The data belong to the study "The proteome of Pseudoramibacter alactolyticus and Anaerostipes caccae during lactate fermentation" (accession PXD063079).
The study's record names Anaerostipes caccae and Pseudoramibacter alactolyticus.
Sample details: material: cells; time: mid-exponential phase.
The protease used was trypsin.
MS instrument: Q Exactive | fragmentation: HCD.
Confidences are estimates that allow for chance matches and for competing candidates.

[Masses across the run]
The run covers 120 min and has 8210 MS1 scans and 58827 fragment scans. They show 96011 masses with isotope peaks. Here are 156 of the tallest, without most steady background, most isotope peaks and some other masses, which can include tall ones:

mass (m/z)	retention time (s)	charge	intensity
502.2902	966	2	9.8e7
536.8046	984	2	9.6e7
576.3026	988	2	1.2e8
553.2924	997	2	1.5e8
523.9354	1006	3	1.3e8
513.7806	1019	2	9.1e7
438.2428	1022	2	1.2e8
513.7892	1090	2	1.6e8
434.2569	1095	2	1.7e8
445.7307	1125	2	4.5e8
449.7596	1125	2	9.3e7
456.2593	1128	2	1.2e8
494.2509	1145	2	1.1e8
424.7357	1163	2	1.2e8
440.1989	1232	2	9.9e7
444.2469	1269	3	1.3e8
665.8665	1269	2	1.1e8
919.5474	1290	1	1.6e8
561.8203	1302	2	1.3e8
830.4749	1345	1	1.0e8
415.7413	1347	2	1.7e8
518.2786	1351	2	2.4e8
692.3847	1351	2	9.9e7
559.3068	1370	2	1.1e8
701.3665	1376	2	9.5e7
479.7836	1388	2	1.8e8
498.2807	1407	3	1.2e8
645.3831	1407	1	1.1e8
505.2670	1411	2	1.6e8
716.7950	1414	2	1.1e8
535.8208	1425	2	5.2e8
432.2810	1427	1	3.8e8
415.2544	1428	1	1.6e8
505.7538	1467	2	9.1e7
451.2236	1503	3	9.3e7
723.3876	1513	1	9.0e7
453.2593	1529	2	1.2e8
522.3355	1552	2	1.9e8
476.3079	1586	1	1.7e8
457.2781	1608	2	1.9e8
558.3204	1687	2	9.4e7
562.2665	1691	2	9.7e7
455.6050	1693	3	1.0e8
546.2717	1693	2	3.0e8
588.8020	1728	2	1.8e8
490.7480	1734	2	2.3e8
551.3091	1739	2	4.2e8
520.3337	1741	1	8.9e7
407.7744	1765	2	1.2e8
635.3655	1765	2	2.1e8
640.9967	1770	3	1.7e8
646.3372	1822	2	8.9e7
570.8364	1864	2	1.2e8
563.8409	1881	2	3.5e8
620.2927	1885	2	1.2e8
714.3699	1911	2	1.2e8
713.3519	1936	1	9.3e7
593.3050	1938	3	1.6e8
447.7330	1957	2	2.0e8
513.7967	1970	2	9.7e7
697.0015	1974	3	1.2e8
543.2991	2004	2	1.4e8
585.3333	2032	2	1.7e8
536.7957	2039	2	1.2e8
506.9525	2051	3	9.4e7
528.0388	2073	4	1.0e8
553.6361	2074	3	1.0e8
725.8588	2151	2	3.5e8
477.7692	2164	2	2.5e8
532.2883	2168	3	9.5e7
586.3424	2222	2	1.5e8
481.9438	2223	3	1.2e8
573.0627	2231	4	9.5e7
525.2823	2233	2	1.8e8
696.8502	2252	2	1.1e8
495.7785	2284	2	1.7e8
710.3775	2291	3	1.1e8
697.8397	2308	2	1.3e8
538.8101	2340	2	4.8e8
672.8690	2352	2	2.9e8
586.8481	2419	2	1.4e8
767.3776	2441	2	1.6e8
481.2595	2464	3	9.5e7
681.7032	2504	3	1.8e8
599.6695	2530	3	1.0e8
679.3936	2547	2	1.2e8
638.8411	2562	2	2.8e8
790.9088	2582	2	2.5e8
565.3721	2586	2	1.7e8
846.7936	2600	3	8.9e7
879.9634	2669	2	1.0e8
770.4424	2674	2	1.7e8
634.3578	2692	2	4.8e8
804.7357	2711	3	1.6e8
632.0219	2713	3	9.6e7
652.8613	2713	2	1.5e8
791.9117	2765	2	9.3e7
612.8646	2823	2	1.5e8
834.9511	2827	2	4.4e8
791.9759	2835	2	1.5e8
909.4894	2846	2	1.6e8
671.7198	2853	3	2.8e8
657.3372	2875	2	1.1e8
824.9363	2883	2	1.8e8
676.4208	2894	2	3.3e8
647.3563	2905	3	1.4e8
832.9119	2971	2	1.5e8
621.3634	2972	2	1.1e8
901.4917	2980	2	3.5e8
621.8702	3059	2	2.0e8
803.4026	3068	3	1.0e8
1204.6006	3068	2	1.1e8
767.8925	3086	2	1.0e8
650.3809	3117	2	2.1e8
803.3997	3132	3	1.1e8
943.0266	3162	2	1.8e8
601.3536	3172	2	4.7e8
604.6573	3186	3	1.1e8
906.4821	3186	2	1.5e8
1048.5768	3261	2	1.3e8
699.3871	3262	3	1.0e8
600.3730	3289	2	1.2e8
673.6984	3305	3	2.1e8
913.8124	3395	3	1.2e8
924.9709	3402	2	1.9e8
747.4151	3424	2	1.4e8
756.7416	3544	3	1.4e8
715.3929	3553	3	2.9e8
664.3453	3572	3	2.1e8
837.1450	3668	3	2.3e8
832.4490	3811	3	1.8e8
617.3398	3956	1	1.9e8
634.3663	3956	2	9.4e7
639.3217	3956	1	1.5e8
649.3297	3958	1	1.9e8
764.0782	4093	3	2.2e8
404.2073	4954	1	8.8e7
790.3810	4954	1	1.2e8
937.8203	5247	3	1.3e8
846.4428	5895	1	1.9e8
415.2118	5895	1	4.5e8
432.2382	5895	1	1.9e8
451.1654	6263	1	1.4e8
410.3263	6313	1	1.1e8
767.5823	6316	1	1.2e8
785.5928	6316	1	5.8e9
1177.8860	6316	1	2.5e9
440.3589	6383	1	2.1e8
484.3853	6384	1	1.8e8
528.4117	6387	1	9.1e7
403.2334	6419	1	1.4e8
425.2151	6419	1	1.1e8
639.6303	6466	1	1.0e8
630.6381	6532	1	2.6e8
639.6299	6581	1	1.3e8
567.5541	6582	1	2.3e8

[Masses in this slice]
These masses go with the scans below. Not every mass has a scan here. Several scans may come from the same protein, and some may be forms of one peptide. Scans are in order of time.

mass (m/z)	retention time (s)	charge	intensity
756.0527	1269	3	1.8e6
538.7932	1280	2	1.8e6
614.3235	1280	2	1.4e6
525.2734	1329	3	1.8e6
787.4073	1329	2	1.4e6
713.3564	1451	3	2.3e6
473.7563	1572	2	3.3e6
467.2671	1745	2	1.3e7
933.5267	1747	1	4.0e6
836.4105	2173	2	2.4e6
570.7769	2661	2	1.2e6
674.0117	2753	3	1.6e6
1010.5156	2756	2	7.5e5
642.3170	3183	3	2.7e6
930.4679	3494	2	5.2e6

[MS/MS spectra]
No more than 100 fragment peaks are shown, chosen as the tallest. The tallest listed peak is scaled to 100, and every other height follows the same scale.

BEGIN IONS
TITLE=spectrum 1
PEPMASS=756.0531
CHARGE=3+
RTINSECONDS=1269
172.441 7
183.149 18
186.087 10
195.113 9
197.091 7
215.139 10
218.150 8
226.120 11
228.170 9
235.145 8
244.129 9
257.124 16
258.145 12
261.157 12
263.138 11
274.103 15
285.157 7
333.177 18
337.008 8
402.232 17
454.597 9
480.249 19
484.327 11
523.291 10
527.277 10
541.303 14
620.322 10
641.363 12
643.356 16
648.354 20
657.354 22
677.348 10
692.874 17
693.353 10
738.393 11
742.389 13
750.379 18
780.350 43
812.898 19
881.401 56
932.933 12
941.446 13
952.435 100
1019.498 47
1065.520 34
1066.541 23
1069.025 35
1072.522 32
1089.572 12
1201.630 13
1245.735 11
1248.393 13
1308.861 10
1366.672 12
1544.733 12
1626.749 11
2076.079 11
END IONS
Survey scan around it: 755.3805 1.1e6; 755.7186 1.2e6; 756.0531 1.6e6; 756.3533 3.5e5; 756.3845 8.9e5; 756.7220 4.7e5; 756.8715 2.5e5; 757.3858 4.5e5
Annotated peaks:
mz,ion
952.435,y9
881.401,y8
1019.498,y20^2
780.350,y7
1069.025,y21^2
1065.520,y10
1072.522,b11
657.354,b13^2
648.354,b13-H2O^2
480.249,y4
812.898,y16^2
333.177,y3
692.874,b14^2
274.103,internal-TGD
941.446,y18^2
641.363,b6
258.145,y2-H2O
932.933,y18-NH3^2
228.170,b2
244.129,internal-DK
285.157,internal-GVQ
Match: KVGVQEGTTGDKLATGENFGEK isolated at M+1 (prob. 0.99)

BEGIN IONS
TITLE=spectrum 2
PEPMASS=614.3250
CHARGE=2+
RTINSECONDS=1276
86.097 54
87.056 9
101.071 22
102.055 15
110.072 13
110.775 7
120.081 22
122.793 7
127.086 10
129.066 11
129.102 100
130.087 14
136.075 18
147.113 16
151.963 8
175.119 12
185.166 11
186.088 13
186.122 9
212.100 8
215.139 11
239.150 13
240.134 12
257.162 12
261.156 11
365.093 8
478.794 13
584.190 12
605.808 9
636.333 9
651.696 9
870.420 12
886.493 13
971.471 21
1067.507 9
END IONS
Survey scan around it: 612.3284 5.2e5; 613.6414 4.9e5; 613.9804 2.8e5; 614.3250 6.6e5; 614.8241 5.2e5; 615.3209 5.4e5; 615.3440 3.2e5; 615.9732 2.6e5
Annotated peaks:
mz,ion
129.102,y1-H2O
86.097,imm. L/I
101.071,imm. Q
120.081,imm. F
971.471,y8
136.075,imm. Y
147.113,y1
130.087,y1-NH3
239.150,b2-H2O
870.420,y7
240.134,b2-NH3
257.162,b2
261.156,y2
605.808,precursor-NH3^2
636.333,y5
87.056,imm. N
Match: KQTAYIDFNK (prob. 0.99)

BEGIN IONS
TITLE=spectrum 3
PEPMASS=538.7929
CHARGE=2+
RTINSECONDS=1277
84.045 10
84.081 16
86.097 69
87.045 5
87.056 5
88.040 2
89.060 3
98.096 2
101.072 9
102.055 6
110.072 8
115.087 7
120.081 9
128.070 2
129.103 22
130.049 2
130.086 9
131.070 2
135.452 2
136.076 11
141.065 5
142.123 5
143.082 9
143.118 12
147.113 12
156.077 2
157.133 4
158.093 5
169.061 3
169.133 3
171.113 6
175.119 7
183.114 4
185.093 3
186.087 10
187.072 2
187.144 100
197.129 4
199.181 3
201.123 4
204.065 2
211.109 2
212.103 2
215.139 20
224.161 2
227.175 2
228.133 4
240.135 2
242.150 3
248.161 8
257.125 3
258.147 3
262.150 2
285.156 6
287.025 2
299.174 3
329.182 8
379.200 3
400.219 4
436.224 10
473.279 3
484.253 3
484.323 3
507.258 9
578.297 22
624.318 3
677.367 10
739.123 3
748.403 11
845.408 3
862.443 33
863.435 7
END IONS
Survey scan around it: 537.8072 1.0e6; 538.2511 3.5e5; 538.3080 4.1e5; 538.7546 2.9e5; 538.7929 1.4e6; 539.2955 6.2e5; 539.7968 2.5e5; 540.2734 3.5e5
Annotated peaks:
mz,ion
187.144,a2
86.097,imm. L/I
862.443,y9
578.297,y6
129.103,y1-H2O
215.139,b2
84.081,imm. K-NH3
143.118,internal-AV-CO
147.113,y1
748.403,y8
677.367,y7
186.087,internal-NA
436.224,y4
130.086,y1-NH3
507.258,y5
143.082,internal-AA
248.161,y2
329.182,b3
115.087,internal-AA-CO
285.156,internal-NAV
171.113,internal-AV
87.056,imm. N
158.093,internal-NA-CO
228.133,internal-IN
197.129,b2-H2O
400.219,b4
242.150,internal-AVA
379.200,y3
Match: TINAVAAGMTK (prob. 0.99)

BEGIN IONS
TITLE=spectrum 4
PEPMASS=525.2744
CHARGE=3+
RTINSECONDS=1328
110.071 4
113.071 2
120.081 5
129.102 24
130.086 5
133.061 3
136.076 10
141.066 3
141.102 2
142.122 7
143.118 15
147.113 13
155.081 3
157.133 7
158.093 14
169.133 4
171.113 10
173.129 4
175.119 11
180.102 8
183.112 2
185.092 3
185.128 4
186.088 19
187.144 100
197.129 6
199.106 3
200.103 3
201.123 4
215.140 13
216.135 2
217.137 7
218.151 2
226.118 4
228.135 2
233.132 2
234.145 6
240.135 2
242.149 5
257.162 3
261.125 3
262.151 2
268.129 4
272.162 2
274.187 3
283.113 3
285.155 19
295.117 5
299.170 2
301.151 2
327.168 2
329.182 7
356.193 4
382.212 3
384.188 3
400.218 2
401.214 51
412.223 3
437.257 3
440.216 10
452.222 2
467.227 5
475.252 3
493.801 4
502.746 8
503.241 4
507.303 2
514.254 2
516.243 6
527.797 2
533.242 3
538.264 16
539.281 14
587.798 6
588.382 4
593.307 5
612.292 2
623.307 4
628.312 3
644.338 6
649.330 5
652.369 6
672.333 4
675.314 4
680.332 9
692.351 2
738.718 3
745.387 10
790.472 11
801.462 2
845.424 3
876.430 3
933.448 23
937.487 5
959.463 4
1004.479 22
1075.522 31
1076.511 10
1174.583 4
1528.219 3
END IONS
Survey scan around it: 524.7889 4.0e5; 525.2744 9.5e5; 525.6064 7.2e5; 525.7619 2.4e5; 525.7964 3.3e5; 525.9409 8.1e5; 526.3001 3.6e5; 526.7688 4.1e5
Against scan 3, the neutral mass is about 497.23 Da heavier. Shared peaks include that scan's b2, b3 and b4. Shifted by that mass: that scan's y1 to 644.338 (y5 here), y2 to 745.387 (y6 here), y3 to 876.430 (y7 here), y4 to 933.448 (y8 here), y5 to 1004.479 (y9 here).
Annotated peaks:
mz,ion
187.144,a2
401.214,y3
1075.522,y10
933.448,y8
1004.479,y9
186.088,internal-NA
285.155,internal-NAV
538.264,y10^2
143.118,internal-AV-CO
158.093,y1-NH3
215.140,b2
175.119,y1
171.113,internal-AV
745.387,y6
680.332,y13^2
502.746,y9^2
329.182,b3
644.338,y5
587.798,y11^2
197.129,b2-H2O
516.243,y4
467.227,y8^2
242.149,internal-AVA
356.193,internal-NAVA
1174.583,y11
876.430,y7
382.212,b4-H2O
384.188,y3-NH3
200.103,internal-AAG
228.135,internal-IN
400.218,b4
299.170,internal-INA
Match: TINAVAAGMTKDPER (prob. 0.99)

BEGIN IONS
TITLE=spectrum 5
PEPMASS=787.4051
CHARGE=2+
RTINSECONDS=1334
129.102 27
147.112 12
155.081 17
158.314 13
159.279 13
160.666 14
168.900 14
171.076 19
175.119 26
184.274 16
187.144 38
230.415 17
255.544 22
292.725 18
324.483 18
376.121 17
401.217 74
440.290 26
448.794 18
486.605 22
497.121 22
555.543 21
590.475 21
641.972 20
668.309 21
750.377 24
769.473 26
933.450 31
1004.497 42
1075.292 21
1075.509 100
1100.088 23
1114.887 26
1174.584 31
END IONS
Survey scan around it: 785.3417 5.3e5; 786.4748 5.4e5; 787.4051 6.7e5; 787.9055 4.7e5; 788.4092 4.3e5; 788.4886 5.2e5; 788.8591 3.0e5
Same neutral mass as scan 4, at another charge and at about the same time. Recurring here: that scan's y1, y3, y8, y9, y10 and y11.
Annotated peaks:
mz,ion
1075.509,y10
401.217,y3
1004.497,y9
187.144,a2
933.450,y8
1174.584,y11
175.119,y1
Match: TINAVAAGMTKDPER (prob. 0.90)

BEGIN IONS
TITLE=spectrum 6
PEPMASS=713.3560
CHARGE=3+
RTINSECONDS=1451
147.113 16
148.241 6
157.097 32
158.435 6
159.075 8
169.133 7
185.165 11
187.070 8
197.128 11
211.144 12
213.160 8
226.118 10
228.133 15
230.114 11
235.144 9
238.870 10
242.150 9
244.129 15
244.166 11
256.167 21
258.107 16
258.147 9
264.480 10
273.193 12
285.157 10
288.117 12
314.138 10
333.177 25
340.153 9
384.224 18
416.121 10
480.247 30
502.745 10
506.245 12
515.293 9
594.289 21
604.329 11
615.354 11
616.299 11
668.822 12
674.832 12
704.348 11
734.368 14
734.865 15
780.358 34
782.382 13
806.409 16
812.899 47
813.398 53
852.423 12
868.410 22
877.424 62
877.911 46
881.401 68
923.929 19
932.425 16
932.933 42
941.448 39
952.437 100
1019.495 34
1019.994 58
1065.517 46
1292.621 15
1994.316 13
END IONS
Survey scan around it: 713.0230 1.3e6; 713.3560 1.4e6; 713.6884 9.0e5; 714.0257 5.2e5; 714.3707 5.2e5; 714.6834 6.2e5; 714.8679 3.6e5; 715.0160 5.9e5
Annotated peaks:
mz,ion
952.437,y9
881.401,y8
877.424,y17^2
1019.994,y20^2 isotope
813.398,y16^2 isotope
812.899,y16^2
1065.517,y10
932.933,y18-NH3^2
941.448,y18^2
780.358,y7
1019.495,y20^2
157.097,b2
480.247,y4
333.177,y3
868.410,y17-H2O^2
594.289,y5
256.167,b3
384.224,b4
932.425,y18-H2O^2
147.113,y1
258.107,internal-QE
244.129,internal-DK
228.133,internal-VQ
674.832,y13-NH3^2
230.114,internal-ATG
285.157,internal-GVQ
258.147,y2-H2O
159.075,internal-GT
Match: VGVQEGTTGDKLATGENFGEK isolated at M+1 (prob. 0.99)

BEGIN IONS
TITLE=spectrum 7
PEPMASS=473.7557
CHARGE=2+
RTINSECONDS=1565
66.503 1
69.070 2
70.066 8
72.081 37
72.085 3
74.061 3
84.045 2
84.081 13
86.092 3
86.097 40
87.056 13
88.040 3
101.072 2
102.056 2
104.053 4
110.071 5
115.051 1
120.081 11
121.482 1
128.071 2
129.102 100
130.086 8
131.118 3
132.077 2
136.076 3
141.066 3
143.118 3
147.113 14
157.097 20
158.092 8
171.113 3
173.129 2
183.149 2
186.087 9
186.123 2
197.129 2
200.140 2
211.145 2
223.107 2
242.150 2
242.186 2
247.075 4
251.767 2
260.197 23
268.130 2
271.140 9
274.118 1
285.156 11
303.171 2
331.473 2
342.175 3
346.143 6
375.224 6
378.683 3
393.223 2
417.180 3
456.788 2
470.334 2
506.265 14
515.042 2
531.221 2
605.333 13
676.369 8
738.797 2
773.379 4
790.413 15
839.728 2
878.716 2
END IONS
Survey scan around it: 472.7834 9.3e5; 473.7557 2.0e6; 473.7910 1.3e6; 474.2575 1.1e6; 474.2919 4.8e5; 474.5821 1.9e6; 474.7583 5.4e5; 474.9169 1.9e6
Annotated peaks:
mz,ion
129.102,a2
86.097,imm. L/I
72.081,imm. V
260.197,y2
157.097,b2
790.413,y7
506.265,y4
147.113,y1
605.333,y5
87.056,imm. N
84.081,imm. K-NH3
285.156,internal-VNA
186.087,internal-NA
271.140,b3
130.086,y1-NH3
676.369,y6
158.092,internal-NA-CO
346.143,internal-VMD
375.224,y3
247.075,internal-MD
773.379,y7-NH3
104.053,imm. M
88.040,imm. D
143.118,internal-AV-CO
417.180,internal-AVMD
342.175,b4
171.113,internal-AV
242.186,y2-H2O
303.171,y5^2
Match: GVNAVMDLK (prob. 0.99)

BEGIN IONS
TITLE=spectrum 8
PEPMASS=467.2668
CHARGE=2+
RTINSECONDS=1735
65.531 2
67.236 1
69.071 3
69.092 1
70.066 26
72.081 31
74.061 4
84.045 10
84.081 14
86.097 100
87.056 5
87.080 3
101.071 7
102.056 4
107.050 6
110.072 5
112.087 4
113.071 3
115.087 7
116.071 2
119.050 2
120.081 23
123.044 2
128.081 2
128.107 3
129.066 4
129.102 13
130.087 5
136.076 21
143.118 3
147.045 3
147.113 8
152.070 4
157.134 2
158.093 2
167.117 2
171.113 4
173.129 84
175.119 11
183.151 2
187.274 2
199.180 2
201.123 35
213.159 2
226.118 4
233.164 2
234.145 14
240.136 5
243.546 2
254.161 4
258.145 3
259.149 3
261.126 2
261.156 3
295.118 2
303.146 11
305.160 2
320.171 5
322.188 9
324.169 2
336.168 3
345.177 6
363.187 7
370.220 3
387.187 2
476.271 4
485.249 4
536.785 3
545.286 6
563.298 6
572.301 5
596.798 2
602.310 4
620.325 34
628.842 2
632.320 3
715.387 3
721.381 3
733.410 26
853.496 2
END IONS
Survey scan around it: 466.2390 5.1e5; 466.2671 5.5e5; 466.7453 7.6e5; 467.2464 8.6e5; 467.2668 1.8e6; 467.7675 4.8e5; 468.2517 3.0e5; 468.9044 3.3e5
Annotated peaks:
mz,ion
86.097,imm. L/I
173.129,a2
201.123,b2
620.325,y6
733.410,y7
84.081,imm. K-NH3
234.145,y2
129.102,y1-H2O
84.045,imm. E-H2O
147.113,y1
363.187,y3
563.298,y5
345.177,y3-H2O
240.136,internal-IGS-H2O
130.087,y1-NH3
476.271,y4
171.113,internal-IG
602.310,y6-H2O
102.056,imm. E
143.118,internal-IG-CO
258.145,internal-IGS
387.187,internal-GSLE
Match: SLIGSLESK (prob. 0.99)

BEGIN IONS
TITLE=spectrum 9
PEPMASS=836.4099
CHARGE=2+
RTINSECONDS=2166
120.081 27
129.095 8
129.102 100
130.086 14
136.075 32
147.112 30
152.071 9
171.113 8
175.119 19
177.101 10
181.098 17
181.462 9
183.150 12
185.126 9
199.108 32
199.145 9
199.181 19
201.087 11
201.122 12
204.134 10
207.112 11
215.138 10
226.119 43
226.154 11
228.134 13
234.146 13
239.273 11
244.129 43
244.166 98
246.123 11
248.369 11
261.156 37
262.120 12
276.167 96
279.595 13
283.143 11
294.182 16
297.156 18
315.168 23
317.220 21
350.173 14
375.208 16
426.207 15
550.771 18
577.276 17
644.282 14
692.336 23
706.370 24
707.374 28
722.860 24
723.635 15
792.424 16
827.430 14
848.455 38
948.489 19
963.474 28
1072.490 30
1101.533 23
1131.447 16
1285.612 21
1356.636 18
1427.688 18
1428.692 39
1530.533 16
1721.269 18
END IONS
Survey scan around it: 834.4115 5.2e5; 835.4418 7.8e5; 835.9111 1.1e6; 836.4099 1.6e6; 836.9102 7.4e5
Annotated peaks:
mz,ion
129.102,y1-H2O
244.166,y2
244.129,b2
226.119,b2-H2O
1428.692,y12 isotope
136.075,imm. Y
147.112,y1
315.168,b3
1285.612,y10
297.156,b3-H2O
1427.688,y12
1356.636,y11
130.086,y1-NH3
644.282,b6
226.154,y2-H2O
Match: DKAAEEYYC(+57.02)IALPK isolated at M+1 (prob. 0.90)

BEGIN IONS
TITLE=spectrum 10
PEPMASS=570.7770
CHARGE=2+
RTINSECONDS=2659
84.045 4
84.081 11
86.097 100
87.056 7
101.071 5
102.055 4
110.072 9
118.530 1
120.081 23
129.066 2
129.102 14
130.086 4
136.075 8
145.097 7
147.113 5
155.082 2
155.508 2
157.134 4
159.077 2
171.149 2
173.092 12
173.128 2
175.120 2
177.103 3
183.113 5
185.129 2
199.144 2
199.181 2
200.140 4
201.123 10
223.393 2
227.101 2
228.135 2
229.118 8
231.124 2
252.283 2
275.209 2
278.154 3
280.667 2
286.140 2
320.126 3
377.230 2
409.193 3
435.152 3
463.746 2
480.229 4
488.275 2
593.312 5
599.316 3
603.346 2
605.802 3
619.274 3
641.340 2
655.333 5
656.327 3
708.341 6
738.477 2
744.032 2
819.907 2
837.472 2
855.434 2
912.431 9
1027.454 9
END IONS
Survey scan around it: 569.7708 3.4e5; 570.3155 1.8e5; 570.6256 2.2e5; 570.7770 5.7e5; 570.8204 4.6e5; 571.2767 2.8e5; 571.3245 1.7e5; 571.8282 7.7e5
Annotated peaks:
mz,ion
86.097,imm. L/I
120.081,imm. F
129.102,y1-H2O
84.081,imm. K-NH3
201.123,a2
912.431,y8
1027.454,y9
229.118,b2
708.341,y6
147.113,y1
593.312,y5
130.086,y1-NH3
480.229,y4
157.134,internal-IA-CO
409.193,y3
435.152,internal-DGFD
320.126,internal-DGF
278.154,y2
185.129,internal-IA
286.140,b3
Match: IDGFDIAMMK (prob. 0.99)

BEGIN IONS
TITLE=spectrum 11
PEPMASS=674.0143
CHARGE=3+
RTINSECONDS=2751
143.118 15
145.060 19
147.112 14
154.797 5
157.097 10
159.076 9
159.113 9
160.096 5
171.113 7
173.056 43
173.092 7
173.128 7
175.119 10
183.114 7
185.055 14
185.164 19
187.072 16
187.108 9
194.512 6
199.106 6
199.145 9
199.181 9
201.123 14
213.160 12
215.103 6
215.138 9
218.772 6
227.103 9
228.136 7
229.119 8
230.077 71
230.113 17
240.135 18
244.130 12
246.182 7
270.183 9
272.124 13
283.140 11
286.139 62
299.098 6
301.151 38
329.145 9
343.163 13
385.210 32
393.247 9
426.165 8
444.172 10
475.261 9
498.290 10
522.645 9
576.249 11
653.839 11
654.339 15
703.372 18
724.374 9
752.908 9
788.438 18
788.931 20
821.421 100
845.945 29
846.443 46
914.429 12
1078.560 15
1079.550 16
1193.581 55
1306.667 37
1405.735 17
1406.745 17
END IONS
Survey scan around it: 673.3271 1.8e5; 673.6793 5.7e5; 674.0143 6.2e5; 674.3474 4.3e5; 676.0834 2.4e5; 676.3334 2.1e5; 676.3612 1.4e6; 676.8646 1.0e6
Annotated peaks:
mz,ion
821.421,y7
230.077,b3
286.139,internal-VDA
1193.581,y10
846.443,y15^2 isotope
173.056,b2
301.151,a4
1306.667,y11
385.210,internal-VDAV
845.945,y15^2
185.164,internal-VI-CO
145.060,a2
703.372,y12^2
1406.745,y12 isotope
1405.735,y12
187.072,internal-DA
1078.560,y9
143.118,internal-AV-CO
654.339,y11^2 isotope
147.112,y1
201.123,internal-ID-CO
272.124,internal-GVD
343.163,internal-GVDA
213.160,internal-VI
576.249,internal-PAMEF
653.839,y11^2
444.172,b5
157.097,internal-GV
159.076,internal-DA-CO
393.247,y3
187.108,internal-VD-CO
475.261,y8^2
329.145,b4
270.183,internal-AVV
724.374,y6
199.145,internal-VV
752.908,y13^2
426.165,b5-H2O
229.119,internal-ID
171.113,internal-AV
246.182,y2
215.103,internal-VD
Match: N(+0.98)GGVDAVVIDEKPAMEFVK isolated at M+1 (prob. 0.90)

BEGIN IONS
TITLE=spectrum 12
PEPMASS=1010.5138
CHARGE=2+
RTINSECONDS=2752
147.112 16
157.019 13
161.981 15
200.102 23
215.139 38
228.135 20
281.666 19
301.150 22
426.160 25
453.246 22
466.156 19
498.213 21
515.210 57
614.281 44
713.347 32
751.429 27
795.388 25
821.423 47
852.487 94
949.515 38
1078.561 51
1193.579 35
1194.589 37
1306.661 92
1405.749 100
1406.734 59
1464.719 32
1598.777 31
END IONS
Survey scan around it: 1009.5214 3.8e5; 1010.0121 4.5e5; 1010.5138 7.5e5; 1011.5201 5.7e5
Annotated peaks:
mz,ion
1405.749,y12
1306.661,y11
515.210,b6
1078.561,y9
821.423,y7
614.281,b7
949.515,y8
1194.589,y10 isotope
1193.579,y10
713.347,b8
426.160,b5-H2O
147.112,y1
Match: N(+0.98)GGVDAVVIDEKPAMEFVK isolated at M+1 (prob. 0.90)

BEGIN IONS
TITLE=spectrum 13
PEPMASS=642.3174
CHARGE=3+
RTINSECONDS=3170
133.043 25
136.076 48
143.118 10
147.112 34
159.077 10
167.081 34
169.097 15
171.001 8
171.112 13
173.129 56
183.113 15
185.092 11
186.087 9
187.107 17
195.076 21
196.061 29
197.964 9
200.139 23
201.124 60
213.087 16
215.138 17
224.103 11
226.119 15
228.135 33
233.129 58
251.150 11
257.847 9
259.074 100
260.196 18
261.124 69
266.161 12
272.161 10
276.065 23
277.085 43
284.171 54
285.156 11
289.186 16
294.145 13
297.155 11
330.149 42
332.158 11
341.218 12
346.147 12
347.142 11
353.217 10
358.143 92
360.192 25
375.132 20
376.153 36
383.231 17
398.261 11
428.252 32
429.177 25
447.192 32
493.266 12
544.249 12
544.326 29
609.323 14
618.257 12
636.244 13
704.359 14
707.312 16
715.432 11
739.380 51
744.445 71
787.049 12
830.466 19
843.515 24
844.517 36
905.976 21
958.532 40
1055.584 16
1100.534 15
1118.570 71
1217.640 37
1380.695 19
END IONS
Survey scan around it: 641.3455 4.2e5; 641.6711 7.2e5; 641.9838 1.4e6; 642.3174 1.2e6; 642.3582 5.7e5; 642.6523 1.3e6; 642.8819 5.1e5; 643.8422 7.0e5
Annotated peaks: none made
Match: not identified

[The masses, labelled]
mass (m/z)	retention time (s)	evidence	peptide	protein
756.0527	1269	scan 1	KVGVQEGTTGDKLATGENFGEK isolated at M+1	ABC transporter, substrate-binding protein, family 3 (B0MHT1)
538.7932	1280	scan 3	TINAVAAGMTK	ABC transporter, substrate-binding protein, family 3 (B0MHT1)
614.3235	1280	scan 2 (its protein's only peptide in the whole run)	KQTAYIDFNK	GerMN domain-containing protein (B0MAK8) (rests on one peptide)
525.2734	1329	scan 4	TINAVAAGMTKDPER	ABC transporter, substrate-binding protein, family 3 (B0MHT1)
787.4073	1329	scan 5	TINAVAAGMTKDPER	ABC transporter, substrate-binding protein, family 3 (B0MHT1)
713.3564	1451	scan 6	VGVQEGTTGDKLATGENFGEK isolated at M+1	ABC transporter, substrate-binding protein, family 3 (B0MHT1)
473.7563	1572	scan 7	GVNAVMDLK	ABC transporter, substrate-binding protein, family 3 (B0MHT1)
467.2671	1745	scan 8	SLIGSLESK	ABC transporter, substrate-binding protein, family 3 (B0MHT1)
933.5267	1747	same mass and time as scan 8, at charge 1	SLIGSLESK	ABC transporter, substrate-binding protein, family 3 (B0MHT1)
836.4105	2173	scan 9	DKAAEEYYC(+57.02)IALPK isolated at M+1	ABC transporter, substrate-binding protein, family 3 (B0MHT1)
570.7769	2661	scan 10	IDGFDIAMMK	ABC transporter, substrate-binding protein, family 3 (B0MHT1)
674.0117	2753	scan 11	N(+0.98)GGVDAVVIDEKPAMEFVK isolated at M+1	ABC transporter, substrate-binding protein, family 3 (B0MHT1)
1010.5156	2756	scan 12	N(+0.98)GGVDAVVIDEKPAMEFVK isolated at M+1	ABC transporter, substrate-binding protein, family 3 (B0MHT1)
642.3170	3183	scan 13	not assigned	-
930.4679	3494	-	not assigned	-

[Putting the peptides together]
- Scans 1, 3, 4, 5, 6, 7, 8, 9, 10, 11 and 12: 9 peptides of ABC transporter, substrate-binding protein, family 3 (ANACAC_03043, B0MHT1, Anaerostipes caccae). These scans cover residues 54-63, 82-105, 140-161, 177-204 and 214-227 of its 259 residues.